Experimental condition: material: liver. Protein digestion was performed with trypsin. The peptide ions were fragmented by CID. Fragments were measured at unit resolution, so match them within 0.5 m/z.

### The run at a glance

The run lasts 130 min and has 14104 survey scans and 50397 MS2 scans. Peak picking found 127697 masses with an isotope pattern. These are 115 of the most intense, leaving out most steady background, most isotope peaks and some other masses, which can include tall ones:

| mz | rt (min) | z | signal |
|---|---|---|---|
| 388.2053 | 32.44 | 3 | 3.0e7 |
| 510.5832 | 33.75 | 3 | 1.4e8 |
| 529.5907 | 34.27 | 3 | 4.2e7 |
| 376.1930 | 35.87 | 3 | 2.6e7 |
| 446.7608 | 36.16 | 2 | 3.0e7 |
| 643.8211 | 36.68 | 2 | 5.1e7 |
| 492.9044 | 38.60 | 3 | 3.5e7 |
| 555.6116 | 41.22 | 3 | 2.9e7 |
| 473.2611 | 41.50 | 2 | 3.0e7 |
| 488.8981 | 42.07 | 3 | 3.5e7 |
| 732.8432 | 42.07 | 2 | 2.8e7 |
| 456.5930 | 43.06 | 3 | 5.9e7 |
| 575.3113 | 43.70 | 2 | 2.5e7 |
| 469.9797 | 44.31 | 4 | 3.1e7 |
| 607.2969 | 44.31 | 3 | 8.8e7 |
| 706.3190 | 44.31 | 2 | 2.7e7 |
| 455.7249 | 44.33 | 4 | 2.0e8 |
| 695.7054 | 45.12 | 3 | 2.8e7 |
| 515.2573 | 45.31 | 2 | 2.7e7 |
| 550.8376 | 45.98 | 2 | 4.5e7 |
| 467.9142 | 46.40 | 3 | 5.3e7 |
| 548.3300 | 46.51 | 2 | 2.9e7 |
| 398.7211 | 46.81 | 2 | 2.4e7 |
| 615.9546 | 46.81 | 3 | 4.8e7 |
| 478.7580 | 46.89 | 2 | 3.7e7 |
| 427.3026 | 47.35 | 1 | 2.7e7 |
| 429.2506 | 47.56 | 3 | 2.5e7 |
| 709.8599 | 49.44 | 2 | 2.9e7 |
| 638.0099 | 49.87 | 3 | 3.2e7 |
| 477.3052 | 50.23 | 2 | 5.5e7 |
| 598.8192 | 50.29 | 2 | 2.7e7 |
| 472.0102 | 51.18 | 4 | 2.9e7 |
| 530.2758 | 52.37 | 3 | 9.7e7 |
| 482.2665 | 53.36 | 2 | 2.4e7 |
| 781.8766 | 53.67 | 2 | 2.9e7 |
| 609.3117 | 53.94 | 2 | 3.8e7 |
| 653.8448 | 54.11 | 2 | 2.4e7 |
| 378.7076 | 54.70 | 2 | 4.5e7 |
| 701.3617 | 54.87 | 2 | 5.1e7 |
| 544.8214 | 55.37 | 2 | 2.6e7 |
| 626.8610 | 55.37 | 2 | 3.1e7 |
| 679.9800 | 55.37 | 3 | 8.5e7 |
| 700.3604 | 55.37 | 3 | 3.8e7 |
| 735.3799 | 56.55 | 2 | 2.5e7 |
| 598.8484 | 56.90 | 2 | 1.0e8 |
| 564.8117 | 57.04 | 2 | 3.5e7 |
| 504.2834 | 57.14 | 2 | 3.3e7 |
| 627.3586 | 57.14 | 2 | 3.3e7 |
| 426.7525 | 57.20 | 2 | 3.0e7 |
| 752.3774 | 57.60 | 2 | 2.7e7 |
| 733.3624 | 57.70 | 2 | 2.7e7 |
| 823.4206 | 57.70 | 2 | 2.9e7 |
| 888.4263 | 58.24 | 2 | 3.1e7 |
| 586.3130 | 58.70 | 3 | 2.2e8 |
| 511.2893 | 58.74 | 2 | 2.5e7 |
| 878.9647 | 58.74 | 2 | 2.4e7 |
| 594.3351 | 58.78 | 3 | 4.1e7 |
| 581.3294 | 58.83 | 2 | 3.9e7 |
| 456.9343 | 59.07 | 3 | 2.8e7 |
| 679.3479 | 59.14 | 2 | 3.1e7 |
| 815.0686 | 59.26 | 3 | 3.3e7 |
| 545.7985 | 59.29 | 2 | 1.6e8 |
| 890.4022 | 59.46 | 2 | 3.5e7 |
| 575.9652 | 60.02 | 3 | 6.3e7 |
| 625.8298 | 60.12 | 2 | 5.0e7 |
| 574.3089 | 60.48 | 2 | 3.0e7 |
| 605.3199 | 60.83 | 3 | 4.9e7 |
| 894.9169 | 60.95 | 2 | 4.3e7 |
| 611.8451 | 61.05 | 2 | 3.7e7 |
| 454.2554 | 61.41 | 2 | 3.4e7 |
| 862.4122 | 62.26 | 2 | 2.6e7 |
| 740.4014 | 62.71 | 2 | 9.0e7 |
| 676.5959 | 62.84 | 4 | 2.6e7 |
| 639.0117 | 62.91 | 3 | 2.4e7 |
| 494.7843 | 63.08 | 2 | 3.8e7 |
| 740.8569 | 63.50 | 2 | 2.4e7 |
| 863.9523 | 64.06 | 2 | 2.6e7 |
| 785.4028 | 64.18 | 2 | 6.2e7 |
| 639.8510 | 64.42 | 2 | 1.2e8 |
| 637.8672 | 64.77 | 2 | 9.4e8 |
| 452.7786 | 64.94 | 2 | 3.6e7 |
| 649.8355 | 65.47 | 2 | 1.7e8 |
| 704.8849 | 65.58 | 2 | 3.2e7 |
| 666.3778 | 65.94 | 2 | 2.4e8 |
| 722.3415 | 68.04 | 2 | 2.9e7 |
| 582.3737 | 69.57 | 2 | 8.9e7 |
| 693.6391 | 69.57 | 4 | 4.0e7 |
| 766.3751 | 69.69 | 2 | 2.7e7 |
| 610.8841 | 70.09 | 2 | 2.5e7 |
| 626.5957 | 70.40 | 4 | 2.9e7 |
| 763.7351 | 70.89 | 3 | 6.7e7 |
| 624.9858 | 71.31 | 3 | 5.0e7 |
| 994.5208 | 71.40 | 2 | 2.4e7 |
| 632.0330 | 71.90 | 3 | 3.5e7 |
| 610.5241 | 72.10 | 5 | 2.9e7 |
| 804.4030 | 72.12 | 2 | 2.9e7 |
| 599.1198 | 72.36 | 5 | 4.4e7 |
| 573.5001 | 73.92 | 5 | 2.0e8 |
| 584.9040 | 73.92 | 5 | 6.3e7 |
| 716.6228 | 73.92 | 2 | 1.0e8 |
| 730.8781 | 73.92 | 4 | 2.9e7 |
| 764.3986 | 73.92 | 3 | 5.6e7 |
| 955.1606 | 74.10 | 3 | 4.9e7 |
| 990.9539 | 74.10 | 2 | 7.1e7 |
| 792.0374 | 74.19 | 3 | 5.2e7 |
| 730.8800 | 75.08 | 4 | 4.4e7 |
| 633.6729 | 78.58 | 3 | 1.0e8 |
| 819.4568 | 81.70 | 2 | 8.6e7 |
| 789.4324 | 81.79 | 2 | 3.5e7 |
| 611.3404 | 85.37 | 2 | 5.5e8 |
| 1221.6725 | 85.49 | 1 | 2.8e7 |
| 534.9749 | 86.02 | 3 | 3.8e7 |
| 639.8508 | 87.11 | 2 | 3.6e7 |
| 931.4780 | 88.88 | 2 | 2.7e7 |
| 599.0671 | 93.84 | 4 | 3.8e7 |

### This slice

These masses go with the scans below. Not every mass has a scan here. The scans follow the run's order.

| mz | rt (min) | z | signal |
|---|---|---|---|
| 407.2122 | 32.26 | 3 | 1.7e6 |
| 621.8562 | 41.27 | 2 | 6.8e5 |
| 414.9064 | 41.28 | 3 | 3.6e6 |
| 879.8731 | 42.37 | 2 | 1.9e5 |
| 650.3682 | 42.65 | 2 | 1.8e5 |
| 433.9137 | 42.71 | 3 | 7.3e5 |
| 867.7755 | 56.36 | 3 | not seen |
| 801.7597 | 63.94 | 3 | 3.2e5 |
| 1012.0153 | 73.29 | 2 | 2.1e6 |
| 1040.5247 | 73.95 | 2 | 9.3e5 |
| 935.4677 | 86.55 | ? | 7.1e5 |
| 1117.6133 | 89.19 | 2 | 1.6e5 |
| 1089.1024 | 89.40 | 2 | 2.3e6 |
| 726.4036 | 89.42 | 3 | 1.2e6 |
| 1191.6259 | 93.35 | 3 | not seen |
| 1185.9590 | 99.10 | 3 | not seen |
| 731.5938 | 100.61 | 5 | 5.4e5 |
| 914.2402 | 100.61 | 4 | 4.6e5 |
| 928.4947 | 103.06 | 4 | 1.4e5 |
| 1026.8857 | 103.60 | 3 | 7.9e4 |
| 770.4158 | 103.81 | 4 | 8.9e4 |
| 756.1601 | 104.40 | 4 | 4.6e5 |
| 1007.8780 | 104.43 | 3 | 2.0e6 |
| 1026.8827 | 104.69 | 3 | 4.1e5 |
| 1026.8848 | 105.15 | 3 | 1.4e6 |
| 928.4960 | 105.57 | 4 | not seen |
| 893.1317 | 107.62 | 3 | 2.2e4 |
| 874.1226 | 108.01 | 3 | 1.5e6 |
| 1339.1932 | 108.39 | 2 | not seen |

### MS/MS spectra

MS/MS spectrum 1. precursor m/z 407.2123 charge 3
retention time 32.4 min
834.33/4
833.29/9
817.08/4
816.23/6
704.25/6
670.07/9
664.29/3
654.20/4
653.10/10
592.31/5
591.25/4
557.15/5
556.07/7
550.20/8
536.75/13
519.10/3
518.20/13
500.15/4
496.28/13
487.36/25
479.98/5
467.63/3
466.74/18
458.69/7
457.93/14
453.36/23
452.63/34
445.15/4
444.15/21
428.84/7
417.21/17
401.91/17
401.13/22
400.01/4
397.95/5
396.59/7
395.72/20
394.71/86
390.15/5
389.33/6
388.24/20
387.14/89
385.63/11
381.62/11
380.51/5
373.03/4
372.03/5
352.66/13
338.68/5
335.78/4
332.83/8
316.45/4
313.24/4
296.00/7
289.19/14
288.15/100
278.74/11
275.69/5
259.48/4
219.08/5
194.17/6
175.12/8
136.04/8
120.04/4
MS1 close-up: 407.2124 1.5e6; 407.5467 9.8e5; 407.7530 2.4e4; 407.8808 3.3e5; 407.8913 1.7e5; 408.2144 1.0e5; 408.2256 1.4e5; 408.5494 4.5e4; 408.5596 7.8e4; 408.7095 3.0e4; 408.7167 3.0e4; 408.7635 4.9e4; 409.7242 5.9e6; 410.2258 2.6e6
Proposed sequence: FVH(cam)DNYVIR (weak, 55%); or (cam)-FVHDNYVIR (very weak, 10%); or FVHD(cam)NYVIR (very weak, 10%)
Positional isomers that this scan does not fully resolve.
Explained peaks for the leading candidate:
136.04  Imm-Y
175.12  y1
219.08  a2
275.69  y4²⁺
278.74  b4²⁺
288.15  y2
332.83  y5²⁺
335.78  b5²⁺
387.14  y3
388.24  y3+i
401.13  precursor-H2O³⁺
417.21  b6²⁺
457.93  b7-H2O²⁺
466.74  b7²⁺
487.36  y7²⁺
536.75  y8²⁺
550.20  y4
556.07  b4
664.29  y5
670.07  b5
833.29  b6
834.33  b6+i

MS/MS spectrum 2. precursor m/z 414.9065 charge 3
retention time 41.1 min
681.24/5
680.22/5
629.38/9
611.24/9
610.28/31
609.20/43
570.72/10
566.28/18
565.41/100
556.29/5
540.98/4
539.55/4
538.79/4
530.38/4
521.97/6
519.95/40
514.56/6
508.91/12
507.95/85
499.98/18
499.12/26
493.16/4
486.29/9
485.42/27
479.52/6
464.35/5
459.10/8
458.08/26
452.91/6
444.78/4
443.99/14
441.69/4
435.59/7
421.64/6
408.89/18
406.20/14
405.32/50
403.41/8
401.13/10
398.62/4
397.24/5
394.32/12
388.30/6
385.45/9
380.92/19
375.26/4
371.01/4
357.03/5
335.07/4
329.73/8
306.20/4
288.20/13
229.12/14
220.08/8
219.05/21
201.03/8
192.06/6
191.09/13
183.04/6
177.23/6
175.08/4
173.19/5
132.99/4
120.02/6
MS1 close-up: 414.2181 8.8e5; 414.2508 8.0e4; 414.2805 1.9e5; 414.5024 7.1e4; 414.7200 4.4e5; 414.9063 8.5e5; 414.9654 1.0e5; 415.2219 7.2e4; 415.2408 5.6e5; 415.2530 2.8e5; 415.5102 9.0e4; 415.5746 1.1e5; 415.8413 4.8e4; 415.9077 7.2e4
Proposed sequence: LDQVEKELLR (very strong, 99%)
Explained peaks:
175.08  y1
229.12  b2
288.20  y2
329.73  y5²⁺
385.45  y6-H2O²⁺
394.32  y6²⁺
401.13  y3
443.99  y7²⁺
507.95  y8²⁺
530.38  y4
565.41  y9²⁺

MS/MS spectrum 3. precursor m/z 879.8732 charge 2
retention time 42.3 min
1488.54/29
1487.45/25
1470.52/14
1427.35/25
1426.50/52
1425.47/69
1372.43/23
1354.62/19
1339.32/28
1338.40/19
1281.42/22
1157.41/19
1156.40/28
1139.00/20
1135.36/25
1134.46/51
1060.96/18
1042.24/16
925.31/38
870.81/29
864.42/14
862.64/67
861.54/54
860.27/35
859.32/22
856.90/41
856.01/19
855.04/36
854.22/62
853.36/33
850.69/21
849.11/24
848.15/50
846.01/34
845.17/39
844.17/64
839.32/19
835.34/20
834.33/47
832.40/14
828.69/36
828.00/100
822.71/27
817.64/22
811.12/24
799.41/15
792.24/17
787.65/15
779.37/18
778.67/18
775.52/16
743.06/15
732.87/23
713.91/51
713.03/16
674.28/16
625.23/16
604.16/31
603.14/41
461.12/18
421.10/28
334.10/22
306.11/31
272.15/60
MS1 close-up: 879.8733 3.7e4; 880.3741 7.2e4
Proposed sequence: (cam)-YISGFGNEC(cam)ASEDPR (moderate, 70%)
Explained peaks:
272.15  y2
306.11  a2
334.10  b2
421.10  b3
461.12  b4-NH3
603.14  y5
625.23  b5
674.28  y6
779.37  b7-NH3
834.33  y7
835.34  y7+i
870.81  precursor-H2O²⁺
925.31  b8
1134.46  y10
1135.36  y10+i
1156.40  b10
1157.41  b10+i
1281.42  y11
1338.40  y12
1372.43  b12
1425.47  y13
1426.50  y13+i
1470.52  b13-NH3
1487.45  b13
1488.54  b13+i

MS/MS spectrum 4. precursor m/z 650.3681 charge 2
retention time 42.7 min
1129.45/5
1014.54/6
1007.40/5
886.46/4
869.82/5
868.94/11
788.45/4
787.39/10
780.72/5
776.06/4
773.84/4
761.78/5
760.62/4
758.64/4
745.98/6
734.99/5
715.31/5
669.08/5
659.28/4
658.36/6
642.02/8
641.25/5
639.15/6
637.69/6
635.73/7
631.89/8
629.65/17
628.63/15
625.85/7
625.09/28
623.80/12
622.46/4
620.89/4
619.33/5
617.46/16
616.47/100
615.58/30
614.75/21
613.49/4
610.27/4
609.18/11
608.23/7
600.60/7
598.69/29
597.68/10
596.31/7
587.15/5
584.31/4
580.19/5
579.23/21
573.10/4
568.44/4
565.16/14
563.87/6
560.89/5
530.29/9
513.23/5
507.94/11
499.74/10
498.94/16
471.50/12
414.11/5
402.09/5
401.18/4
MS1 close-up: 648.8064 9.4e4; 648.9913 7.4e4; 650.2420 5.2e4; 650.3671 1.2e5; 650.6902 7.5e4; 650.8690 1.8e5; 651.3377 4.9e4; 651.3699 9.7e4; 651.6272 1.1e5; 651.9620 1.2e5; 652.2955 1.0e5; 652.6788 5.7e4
Compared with scan 2, the neutral mass is about 57.02 Da heavier. The peaks in common include scan 2's y3, y4, y8²⁺ and y9²⁺.
Proposed sequence: (cam)-LDQVEKELLR (strong, 85%)
Explained peaks:
401.18  y3
414.11  b3
498.94  y8-H2O²⁺
507.94  y8²⁺
530.29  y4
565.16  y9²⁺
625.09  b5-NH3
658.36  y5
787.39  y6
788.45  y6+i
886.46  y7
1014.54  y8
1129.45  y9

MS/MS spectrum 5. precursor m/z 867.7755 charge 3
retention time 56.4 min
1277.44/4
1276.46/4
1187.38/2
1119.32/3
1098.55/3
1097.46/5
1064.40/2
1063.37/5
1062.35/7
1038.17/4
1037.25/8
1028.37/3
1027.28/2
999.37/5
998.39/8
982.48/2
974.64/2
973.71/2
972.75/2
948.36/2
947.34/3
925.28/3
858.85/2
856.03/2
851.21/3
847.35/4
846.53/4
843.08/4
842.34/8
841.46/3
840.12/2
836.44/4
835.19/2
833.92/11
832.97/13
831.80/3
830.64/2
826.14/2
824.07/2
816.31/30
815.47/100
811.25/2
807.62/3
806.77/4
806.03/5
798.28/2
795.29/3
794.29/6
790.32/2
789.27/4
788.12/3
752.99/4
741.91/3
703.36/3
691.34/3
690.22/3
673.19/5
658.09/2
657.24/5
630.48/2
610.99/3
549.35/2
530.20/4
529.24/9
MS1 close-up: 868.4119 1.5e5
Proposed sequence: (cam)-LYERLEEETGQVVGFHQPGSIR (very weak, 35%); or LYERLEEE(cam)TGQVVGFHQPGSIR (very weak, 10%); or LYERLE(cam)EETGQVVGFHQPGSIR (very weak, 10%); or LYERLEE(cam)ETGQVVGFHQPGSIR (very weak, 10%)
Positional isomers that this scan does not fully resolve.
Explained peaks for the leading candidate:
529.24  y5
530.20  y5+i
657.24  y6
658.09  y6+i
691.34  y13²⁺
741.91  y14²⁺
794.29  y7
795.29  y7+i
998.39  y9
999.37  y9+i
1037.25  b17²⁺
1097.46  y10
1098.55  y10+i
1119.32  b8
1277.44  b10

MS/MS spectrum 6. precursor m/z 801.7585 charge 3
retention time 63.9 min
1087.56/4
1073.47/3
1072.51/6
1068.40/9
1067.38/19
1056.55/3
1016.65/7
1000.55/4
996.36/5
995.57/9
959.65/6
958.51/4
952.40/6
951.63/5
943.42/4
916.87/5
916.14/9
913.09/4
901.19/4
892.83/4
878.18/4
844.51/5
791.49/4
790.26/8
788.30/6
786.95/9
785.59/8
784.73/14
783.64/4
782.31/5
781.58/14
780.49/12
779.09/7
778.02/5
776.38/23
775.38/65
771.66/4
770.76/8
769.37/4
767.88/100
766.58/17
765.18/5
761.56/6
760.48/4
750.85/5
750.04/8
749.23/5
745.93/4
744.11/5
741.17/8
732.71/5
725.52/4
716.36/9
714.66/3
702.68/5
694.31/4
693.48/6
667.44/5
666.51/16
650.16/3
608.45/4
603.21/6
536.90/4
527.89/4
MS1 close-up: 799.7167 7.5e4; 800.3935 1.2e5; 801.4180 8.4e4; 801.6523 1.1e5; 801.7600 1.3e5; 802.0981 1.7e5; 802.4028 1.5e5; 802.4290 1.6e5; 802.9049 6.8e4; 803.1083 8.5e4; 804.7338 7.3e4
Proposed sequence: (cam)-VNTNYRPGLPFSGQVLLVDEK (moderate, 70%)
Explained peaks:
603.21  y5
666.51  y12²⁺
716.36  y6
943.42  y8
1000.55  y9
1067.38  y19²⁺
1072.51  b9
1073.47  b9+i
1087.56  y10

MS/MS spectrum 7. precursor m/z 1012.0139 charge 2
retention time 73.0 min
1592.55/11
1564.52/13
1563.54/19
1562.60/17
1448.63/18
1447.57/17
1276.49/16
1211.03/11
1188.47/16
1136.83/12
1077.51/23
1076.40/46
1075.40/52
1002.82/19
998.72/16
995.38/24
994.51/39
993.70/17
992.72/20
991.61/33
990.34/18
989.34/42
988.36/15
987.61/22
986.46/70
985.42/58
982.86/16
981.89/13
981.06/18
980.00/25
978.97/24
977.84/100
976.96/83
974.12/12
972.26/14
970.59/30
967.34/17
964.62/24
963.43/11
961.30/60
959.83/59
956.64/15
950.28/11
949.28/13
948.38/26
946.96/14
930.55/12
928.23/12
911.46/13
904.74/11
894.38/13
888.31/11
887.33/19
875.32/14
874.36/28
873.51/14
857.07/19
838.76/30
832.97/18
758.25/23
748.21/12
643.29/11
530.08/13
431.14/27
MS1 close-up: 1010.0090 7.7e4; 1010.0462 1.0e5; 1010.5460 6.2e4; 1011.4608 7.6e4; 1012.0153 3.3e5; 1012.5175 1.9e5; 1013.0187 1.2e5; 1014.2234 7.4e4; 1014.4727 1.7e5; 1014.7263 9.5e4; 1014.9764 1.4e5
Proposed sequence: YIALDGDSLSTEDLVNLGK (very strong, 99%)
Explained peaks:
431.14  y4
530.08  y5
643.29  y6
748.21  b7
758.25  y7
887.33  y8
888.31  y8+i
930.55  y18²⁺
948.38  b9
949.28  b9+i
988.36  y9
1002.82  precursor-H2O²⁺
1075.40  y10
1188.47  y11
1447.57  y14
1448.63  y14+i
1562.60  y15
1563.54  y15+i
1592.55  b15

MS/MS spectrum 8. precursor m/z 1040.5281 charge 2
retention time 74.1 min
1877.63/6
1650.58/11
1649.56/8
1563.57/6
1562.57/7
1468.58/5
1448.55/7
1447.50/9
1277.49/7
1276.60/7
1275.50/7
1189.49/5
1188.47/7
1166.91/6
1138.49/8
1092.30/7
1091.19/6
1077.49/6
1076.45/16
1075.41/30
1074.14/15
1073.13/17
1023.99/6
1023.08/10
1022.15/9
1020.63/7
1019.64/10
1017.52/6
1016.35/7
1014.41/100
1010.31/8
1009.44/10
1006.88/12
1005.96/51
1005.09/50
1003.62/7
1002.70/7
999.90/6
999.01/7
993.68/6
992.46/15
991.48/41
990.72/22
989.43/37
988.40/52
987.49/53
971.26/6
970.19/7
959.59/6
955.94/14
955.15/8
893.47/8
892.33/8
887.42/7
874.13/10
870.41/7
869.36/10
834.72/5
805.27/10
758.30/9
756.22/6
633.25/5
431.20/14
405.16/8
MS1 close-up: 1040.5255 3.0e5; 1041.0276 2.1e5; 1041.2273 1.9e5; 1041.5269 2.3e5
Compared with scan 7, this peptide measures about 57.03 Da heavier. Shared peaks include scan 7's y4, y7, y8, y9, y10, y11, y14 and y15. Shifted by that mass: scan 7's b7 to 805.27, b15 to 1649.56.
Proposed sequence: (cam)-YIALDGDSLSTEDLVNLGK (moderate, 70%)
Explained peaks:
405.16  b3
431.20  y4
633.25  b5
758.30  y7
805.27  b7
869.36  y8-H2O
874.13  y17²⁺
887.42  y8
892.33  b8
987.49  b9-H2O
988.40  y9
989.43  y9+i
1075.41  y10
1076.45  y10+i
1092.30  b10
1188.47  y11
1189.49  y11+i
1275.50  y12
1447.50  y14
1448.55  y14+i
1562.57  y15
1563.57  y15+i
1649.56  b15

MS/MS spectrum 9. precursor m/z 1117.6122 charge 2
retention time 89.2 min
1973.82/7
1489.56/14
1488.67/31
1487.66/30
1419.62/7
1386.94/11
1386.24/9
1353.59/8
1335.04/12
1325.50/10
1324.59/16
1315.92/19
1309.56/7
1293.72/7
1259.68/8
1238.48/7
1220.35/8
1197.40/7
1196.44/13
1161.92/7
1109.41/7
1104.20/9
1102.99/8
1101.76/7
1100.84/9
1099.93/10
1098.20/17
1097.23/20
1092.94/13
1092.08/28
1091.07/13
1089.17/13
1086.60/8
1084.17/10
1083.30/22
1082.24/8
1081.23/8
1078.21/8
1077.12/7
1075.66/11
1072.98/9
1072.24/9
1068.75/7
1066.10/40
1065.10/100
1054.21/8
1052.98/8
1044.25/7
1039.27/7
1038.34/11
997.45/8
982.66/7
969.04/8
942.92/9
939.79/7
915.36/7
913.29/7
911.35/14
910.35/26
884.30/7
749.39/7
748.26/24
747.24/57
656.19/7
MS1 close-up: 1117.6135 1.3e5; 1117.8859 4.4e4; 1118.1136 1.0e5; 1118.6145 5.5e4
Proposed sequence: (cam)-TLLTGLLDLQAQYPQFISR (weak, 40%)
Explained peaks:
656.19  b6
747.24  y6
748.26  y6+i
884.30  b8
910.35  y7
911.35  y7+i
997.45  b9
1038.34  y8
1039.27  y8+i
1109.41  y9
1196.44  b11
1197.40  b11+i
1324.59  b12
1325.50  b12+i
1487.66  b13
1488.67  b13+i

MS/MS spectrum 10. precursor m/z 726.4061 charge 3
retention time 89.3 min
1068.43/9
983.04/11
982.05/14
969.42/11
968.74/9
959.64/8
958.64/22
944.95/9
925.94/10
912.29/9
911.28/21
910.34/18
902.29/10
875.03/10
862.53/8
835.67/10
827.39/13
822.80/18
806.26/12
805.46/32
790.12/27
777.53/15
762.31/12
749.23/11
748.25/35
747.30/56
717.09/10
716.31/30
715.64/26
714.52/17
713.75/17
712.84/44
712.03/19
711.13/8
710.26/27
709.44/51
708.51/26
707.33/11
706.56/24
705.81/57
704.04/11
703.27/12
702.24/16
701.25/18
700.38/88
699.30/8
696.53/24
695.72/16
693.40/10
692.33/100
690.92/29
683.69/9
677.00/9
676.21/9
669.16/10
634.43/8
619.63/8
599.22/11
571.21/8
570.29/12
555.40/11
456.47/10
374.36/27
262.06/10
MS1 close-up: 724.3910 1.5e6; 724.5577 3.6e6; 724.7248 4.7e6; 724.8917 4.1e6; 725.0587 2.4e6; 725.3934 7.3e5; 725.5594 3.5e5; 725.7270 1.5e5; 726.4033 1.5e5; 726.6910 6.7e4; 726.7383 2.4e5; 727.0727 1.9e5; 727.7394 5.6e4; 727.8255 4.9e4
Proposed sequence: TLLTGLLDLQAQYPQFISR (very strong, 99%)
Explained peaks:
262.06  y2
555.40  y9²⁺
570.29  b11²⁺
599.22  b6
634.43  b12²⁺
747.30  y6
748.25  y6+i
790.12  y13²⁺
827.39  b8
875.03  y15²⁺
910.34  y7
958.64  b17²⁺
982.05  y17²⁺
1068.43  b10

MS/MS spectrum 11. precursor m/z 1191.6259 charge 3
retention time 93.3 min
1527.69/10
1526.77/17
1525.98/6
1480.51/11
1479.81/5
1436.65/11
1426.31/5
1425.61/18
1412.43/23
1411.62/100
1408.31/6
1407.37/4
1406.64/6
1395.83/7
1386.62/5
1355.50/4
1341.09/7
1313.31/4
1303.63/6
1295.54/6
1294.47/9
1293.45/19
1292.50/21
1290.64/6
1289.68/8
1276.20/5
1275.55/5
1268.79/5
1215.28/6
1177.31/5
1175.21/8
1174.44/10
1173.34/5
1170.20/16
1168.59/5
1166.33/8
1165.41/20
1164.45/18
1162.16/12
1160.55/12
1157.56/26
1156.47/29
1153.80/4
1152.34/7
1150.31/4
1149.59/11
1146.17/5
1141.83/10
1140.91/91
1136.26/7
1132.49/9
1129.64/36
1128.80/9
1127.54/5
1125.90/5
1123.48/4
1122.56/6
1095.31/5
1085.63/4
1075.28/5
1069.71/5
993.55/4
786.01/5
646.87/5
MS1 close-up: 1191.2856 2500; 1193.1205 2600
Proposed sequence: unassigned

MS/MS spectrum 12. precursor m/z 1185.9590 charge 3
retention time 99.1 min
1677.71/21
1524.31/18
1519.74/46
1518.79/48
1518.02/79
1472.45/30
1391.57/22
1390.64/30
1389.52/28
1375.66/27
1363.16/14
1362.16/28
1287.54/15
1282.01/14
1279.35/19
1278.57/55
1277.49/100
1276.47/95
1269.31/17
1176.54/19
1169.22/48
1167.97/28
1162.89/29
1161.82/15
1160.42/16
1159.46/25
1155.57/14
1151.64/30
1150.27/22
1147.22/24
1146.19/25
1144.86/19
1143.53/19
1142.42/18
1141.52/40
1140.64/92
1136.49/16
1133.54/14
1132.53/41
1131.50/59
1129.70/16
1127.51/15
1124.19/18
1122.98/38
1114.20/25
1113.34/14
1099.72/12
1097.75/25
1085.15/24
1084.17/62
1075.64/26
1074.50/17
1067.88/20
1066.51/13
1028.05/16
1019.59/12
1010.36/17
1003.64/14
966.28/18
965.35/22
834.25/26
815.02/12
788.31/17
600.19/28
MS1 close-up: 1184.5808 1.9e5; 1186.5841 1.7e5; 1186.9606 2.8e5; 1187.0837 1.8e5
Proposed sequence: SFSTVPYIVGINKQEFGWIIPTLMGYPLAEGK (strong, 90%)
Explained peaks:
834.25  y8
965.35  y9
1084.17  b19²⁺
1131.50  b20-H2O²⁺
1136.49  a11
1140.64  b20²⁺
1276.47  y12
1282.01  y23²⁺
1389.52  y13
1390.64  b25²⁺
1518.02  y27²⁺

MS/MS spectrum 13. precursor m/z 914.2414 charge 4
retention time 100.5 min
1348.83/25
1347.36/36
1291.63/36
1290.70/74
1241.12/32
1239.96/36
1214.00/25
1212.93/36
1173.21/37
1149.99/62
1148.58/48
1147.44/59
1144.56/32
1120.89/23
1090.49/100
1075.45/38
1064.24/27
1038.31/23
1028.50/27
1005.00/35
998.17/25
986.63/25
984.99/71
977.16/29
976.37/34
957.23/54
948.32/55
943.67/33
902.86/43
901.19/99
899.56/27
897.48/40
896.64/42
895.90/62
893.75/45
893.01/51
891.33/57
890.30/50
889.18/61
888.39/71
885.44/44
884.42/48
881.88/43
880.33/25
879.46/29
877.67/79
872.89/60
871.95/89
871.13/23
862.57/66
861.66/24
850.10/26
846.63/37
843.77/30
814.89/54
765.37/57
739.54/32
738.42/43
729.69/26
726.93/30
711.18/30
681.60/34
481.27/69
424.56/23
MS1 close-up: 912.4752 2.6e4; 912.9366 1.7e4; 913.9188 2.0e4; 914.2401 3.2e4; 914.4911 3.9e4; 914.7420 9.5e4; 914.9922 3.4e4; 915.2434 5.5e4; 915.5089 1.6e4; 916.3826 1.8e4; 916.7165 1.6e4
Proposed sequence: HAFEIIHLLTGENPLQVLVNAIINSGPREDSTR (strong, 90%)
Explained peaks:
424.56  b7²⁺
481.27  b8²⁺
681.60  b12²⁺
711.18  b6
738.42  b13²⁺
765.37  y21³⁺ or y14²⁺
871.95  y16²⁺
884.42  b24³⁺
957.23  b17²⁺
984.99  y18²⁺
1090.49  y20²⁺
1147.44  y21²⁺
1173.21  y32³⁺
1239.96  y23²⁺
1290.70  y24²⁺
1347.36  y25²⁺

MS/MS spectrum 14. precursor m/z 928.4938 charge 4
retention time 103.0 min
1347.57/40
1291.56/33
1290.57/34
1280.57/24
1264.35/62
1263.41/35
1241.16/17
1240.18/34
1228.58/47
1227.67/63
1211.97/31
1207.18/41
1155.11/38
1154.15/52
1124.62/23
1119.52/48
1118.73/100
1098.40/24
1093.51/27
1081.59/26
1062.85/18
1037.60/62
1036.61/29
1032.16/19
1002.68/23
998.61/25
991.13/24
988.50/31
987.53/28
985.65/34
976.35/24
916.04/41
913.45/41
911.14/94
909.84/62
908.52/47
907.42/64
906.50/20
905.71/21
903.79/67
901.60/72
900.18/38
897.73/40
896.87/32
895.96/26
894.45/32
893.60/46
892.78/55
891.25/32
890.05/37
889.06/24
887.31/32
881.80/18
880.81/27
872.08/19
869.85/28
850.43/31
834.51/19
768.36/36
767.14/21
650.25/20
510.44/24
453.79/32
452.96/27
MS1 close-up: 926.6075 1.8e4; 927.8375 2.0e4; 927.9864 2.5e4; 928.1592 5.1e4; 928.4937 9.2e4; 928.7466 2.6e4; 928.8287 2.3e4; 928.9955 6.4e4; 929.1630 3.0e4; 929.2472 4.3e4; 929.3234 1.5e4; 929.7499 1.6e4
Proposed sequence: not identified

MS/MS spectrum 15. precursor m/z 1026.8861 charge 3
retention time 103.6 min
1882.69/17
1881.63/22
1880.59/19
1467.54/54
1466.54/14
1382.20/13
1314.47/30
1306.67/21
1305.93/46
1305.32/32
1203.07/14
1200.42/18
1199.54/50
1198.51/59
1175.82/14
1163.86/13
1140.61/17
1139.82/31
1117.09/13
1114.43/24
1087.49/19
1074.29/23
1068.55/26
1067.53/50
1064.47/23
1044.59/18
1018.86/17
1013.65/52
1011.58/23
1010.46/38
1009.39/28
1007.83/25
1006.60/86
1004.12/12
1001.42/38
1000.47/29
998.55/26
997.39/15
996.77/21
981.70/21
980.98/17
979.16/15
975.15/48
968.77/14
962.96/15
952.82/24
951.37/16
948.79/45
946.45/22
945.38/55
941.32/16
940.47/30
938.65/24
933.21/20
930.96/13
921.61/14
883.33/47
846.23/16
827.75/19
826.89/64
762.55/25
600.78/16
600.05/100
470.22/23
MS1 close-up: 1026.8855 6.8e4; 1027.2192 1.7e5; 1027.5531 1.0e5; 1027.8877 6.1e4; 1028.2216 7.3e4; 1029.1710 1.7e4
Proposed sequence: ADIALVELLYH(cam)VEELDPGVVDNFPLLK (very weak, 20%); or ADIALVELLYHVE(cam)ELDPGVVDNFPLLK (very weak, 5%); or (cam)-ADIALVELLYHVEELDPGVVDNFPLLK (very weak, 5%)
Positional isomers that this scan does not fully resolve.
Explained peaks for the leading candidate:
470.22  y4
600.05  y11²⁺
762.55  b13²⁺
826.89  b14²⁺
846.23  y7
883.33  b15²⁺
938.65  b9
945.38  y8
946.45  y8+i
1044.59  y9
1067.53  b19²⁺
1117.09  b20²⁺
1198.51  y11
1199.54  y11+i
1305.32  b23²⁺

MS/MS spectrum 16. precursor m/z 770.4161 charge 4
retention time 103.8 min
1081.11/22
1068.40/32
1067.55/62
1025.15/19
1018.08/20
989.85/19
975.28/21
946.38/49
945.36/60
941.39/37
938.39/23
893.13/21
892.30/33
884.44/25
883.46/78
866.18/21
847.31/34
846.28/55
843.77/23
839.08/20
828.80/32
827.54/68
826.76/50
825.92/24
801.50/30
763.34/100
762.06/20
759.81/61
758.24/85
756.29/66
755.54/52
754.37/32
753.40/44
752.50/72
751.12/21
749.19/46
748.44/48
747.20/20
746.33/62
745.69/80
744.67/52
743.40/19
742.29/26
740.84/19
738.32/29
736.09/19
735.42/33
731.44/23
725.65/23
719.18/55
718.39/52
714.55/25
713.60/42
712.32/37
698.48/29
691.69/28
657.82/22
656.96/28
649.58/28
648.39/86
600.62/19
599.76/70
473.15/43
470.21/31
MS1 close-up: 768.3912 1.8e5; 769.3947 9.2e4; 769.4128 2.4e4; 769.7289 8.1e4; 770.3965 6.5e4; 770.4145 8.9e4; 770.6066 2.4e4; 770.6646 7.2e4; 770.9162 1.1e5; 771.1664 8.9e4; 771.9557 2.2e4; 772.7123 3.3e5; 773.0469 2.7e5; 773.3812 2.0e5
Proposed sequence: ADIALVELLYH(cam)VEELDPGVVDNFPLLK (weak, 60%)
Explained peaks:
470.21  y4
648.39  b11²⁺
712.32  b7
731.44  y6
846.28  y7
847.31  y7+i
883.46  b15²⁺
938.39  b9
941.39  b16²⁺
945.36  y8
989.85  y17²⁺ or b17²⁺
1018.08  b18²⁺
1067.55  b19²⁺

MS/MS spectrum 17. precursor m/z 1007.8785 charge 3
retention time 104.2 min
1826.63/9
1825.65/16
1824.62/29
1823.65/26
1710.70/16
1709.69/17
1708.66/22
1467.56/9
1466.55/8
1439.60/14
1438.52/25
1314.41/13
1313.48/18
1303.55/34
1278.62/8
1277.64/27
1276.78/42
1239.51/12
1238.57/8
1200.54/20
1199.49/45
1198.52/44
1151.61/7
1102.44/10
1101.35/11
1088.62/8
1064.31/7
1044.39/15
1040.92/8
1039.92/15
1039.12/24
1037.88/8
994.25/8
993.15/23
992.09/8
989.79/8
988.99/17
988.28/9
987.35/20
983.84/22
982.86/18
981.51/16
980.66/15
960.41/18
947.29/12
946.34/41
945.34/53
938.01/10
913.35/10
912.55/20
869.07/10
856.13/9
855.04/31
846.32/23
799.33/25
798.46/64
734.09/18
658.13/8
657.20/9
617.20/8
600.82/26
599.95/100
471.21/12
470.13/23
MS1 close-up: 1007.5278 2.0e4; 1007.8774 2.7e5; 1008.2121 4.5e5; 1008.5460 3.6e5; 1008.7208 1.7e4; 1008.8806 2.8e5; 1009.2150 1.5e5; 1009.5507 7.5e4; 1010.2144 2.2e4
Proposed sequence: ADIALVELLYHVEELDPGVVDNFPLLK (strong, 90%)
Explained peaks:
470.13  y4
599.95  y11²⁺
617.20  y5
657.20  y12²⁺
734.09  b13²⁺
798.46  b14²⁺
846.32  y7
855.04  b15²⁺
912.55  b16²⁺
945.34  y8
1039.12  b19²⁺
1044.39  y9
1088.62  b20²⁺
1101.35  b10 or y10
1198.52  y11
1238.57  b11
1276.78  b23²⁺
1313.48  y12
1314.41  y12+i
1466.55  b13
1708.66  b15
1709.69  b15+i
1823.65  b16
1824.62  b16+i

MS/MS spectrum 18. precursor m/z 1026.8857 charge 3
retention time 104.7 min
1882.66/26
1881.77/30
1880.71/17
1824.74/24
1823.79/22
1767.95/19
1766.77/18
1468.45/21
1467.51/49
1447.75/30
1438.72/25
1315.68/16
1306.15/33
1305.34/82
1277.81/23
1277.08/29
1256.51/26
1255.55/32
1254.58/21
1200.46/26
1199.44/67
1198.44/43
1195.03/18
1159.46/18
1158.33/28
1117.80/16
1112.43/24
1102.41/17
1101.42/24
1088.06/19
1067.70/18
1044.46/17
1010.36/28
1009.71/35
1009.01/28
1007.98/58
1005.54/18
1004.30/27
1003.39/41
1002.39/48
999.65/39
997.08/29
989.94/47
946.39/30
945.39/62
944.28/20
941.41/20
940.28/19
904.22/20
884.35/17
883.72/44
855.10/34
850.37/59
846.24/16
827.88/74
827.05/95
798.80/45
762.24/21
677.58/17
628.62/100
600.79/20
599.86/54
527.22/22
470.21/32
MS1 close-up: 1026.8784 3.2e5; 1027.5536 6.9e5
Proposed sequence: not identified

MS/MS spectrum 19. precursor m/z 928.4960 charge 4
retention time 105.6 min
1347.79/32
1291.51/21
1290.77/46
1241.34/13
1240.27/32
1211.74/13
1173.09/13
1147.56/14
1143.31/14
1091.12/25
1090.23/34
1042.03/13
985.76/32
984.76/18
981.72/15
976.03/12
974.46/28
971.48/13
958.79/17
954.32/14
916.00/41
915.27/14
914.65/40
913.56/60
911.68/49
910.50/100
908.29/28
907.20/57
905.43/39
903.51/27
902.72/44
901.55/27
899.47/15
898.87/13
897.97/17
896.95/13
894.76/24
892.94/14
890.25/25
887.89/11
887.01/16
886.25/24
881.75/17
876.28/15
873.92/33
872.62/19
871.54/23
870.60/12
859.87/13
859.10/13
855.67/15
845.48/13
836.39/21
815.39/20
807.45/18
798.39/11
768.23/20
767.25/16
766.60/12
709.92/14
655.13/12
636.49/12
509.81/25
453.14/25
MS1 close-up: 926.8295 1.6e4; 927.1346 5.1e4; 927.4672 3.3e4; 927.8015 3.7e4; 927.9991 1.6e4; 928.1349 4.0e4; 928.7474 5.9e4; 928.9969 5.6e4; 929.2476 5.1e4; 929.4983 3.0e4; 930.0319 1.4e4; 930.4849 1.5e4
Proposed sequence: H(cam)AFEIIHLLTGENPLQVLVNAIINSGPREDSTR (very weak, 30%); or (cam)-HAFEIIHLLTGENPLQVLVNAIINSGPREDSTR (very weak, 30%); or HAFE(cam)IIHLLTGENPLQVLVNAIINSGPREDSTR (very weak, 10%)
Positional isomers that this scan does not fully resolve.
Explained peaks for the leading candidate:
453.14  b7²⁺
509.81  b8²⁺
655.13  b5
709.92  b12²⁺
768.23  b6
815.39  b14²⁺ or y15²⁺
871.54  y16²⁺
899.47  y8-H2O
905.43  b7
985.76  b17²⁺
1042.03  b18²⁺ or y19²⁺
1090.23  y20²⁺
1147.56  y21²⁺
1211.74  y22²⁺
1240.27  y23²⁺
1290.77  y24²⁺

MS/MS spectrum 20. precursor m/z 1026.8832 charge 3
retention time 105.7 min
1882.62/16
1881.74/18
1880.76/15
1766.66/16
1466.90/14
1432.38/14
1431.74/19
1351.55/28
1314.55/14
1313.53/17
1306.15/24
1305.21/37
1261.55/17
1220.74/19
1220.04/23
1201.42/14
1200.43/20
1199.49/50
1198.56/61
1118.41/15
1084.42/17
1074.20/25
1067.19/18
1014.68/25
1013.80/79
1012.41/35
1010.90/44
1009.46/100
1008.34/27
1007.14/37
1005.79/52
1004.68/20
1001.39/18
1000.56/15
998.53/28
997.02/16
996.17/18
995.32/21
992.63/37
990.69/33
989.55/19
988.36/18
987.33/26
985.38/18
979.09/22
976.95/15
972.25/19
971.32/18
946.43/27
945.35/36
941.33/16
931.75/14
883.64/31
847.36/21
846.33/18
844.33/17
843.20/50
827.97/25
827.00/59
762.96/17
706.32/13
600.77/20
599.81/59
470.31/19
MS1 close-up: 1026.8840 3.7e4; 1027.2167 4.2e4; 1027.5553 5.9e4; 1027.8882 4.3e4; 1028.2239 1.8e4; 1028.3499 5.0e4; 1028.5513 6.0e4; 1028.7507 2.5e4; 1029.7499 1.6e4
Proposed sequence: no peptide assigned

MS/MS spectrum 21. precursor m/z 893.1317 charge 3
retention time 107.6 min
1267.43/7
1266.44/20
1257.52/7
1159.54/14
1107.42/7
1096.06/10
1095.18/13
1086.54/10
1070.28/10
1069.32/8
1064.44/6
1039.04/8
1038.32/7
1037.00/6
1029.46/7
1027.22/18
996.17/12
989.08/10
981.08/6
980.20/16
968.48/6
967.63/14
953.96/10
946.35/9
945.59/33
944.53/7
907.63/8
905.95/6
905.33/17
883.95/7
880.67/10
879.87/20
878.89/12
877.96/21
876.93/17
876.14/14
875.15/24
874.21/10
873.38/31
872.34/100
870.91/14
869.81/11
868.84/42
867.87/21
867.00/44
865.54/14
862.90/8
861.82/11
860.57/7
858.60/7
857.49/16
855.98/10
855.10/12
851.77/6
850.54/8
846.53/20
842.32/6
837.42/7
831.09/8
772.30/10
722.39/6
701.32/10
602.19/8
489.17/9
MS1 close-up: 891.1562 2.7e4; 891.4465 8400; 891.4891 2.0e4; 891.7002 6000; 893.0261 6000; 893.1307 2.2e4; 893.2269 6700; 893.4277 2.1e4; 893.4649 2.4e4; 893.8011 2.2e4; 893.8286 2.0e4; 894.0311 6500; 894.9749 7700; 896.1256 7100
Proposed sequence: (cam)-GC(cam)FKDTTPDELLSAVLTAVLQDVK (weak, 40%)
Explained peaks:
489.17  y4
602.19  y5
701.32  y6
772.30  y7
837.42  b15-H2O²⁺
846.53  b15²⁺
857.49  y16²⁺
905.95  y17²⁺
944.53  b17-H2O²⁺
953.96  b17²⁺
980.20  b18-H2O²⁺
989.08  b18²⁺
1064.44  y20²⁺
1095.18  b20²⁺
1159.54  b21²⁺
1266.44  b23²⁺

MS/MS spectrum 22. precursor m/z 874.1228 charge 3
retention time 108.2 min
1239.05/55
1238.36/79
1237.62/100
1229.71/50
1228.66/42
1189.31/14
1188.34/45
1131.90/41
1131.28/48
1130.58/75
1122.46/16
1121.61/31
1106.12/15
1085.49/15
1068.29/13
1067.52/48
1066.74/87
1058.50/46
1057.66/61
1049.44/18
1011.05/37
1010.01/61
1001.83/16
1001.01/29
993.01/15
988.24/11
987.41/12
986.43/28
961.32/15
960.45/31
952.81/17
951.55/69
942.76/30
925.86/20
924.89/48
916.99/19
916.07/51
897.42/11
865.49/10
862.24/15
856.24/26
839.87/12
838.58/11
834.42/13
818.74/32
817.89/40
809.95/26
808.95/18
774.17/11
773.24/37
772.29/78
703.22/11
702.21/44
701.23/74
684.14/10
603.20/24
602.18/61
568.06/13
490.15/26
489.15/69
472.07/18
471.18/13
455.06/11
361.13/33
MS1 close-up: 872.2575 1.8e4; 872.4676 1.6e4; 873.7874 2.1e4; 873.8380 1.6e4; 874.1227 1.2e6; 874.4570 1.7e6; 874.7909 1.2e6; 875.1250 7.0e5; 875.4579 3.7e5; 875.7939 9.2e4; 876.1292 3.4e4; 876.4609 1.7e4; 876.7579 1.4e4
Proposed sequence: GC(cam)FKDTTPDELLSAVLTAVLQDVK (strong, 90%)
Explained peaks:
361.13  y3
471.18  y4-H2O
472.07  y4-NH3
489.15  y4
490.15  y4+i
602.18  y5
603.20  y5+i
701.23  y6
702.21  y6+i
772.29  y7
773.24  y7+i
808.95  b15-H2O²⁺
817.89  b15²⁺
865.49  b16-H2O²⁺
924.89  b17²⁺
960.45  b18²⁺
986.43  y9
987.41  y9+i
1001.01  b19-H2O²⁺
1010.01  b19²⁺
1066.74  b20²⁺
1085.49  y10
1130.58  b21²⁺
1188.34  b22²⁺
1237.62  b23²⁺

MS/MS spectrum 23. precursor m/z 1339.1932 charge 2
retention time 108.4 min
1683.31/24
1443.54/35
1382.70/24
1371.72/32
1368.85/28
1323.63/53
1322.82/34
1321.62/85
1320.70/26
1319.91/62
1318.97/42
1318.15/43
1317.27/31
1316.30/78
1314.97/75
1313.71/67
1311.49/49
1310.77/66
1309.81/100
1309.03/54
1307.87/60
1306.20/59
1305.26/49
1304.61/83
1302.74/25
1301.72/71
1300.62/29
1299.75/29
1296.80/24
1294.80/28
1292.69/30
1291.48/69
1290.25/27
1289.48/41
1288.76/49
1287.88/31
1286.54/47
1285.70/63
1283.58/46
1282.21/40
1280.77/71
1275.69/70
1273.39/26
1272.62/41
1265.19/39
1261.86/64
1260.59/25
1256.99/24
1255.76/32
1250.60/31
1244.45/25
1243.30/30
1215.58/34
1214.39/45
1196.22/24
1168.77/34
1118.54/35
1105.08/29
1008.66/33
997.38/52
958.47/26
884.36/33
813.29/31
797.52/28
Proposed sequence: AAEQEKVGAEFQALRAFLVEQEGR as its M+1 isotope (very weak, 20%); or (cam)-GC(cam)FKDTTPDELLSAVLTAVLQDVK (very weak, 15%)
The fragments do not clearly separate these candidates.
Explained peaks for the leading candidate:
813.29  b8
884.36  b9
1260.59  a12
1288.76  b12
1299.75  y11-H2O
1300.62  y11-NH3

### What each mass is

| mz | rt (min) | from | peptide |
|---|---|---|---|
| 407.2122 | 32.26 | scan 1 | FVH(cam)DNYVIR (uncertain) |
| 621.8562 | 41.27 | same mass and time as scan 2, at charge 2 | LDQVEKELLR |
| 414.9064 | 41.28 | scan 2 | LDQVEKELLR |
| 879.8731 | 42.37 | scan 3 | (cam)-YISGFGNEC(cam)ASEDPR (uncertain) |
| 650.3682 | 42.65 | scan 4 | (cam)-LDQVEKELLR |
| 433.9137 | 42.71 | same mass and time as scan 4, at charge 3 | (cam)-LDQVEKELLR |
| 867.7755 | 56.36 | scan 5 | (cam)-LYERLEEETGQVVGFHQPGSIR (only a guess) |
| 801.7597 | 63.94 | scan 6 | (cam)-VNTNYRPGLPFSGQVLLVDEK (uncertain) |
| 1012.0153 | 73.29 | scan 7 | YIALDGDSLSTEDLVNLGK |
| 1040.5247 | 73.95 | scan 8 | (cam)-YIALDGDSLSTEDLVNLGK (uncertain) |
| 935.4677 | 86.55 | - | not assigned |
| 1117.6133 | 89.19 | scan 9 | (cam)-TLLTGLLDLQAQYPQFISR (only a guess) |
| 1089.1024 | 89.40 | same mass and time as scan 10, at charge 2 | TLLTGLLDLQAQYPQFISR |
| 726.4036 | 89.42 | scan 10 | TLLTGLLDLQAQYPQFISR |
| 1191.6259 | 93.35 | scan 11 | not assigned |
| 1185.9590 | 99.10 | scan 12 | SFSTVPYIVGINKQEFGWIIPTLMGYPLAEGK |
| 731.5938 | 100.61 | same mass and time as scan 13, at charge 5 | HAFEIIHLLTGENPLQVLVNAIINSGPREDSTR |
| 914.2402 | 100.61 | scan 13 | HAFEIIHLLTGENPLQVLVNAIINSGPREDSTR |
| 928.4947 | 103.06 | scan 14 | not assigned |
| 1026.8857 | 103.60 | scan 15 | ADIALVELLYH(cam)VEELDPGVVDNFPLLK (only a guess) |
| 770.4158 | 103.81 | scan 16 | ADIALVELLYH(cam)VEELDPGVVDNFPLLK (uncertain) |
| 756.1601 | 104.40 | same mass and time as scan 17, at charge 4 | ADIALVELLYHVEELDPGVVDNFPLLK |
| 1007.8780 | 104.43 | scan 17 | ADIALVELLYHVEELDPGVVDNFPLLK |
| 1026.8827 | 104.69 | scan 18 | not assigned |
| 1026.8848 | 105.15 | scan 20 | not assigned |
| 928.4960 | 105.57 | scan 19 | H(cam)AFEIIHLLTGENPLQVLVNAIINSGPREDSTR (only a guess) |
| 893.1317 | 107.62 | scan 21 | (cam)-GC(cam)FKDTTPDELLSAVLTAVLQDVK (only a guess) |
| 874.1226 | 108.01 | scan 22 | GC(cam)FKDTTPDELLSAVLTAVLQDVK |
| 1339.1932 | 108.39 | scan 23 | AAEQEKVGAEFQALRAFLVEQEGR as its M+1 isotope (only a guess) |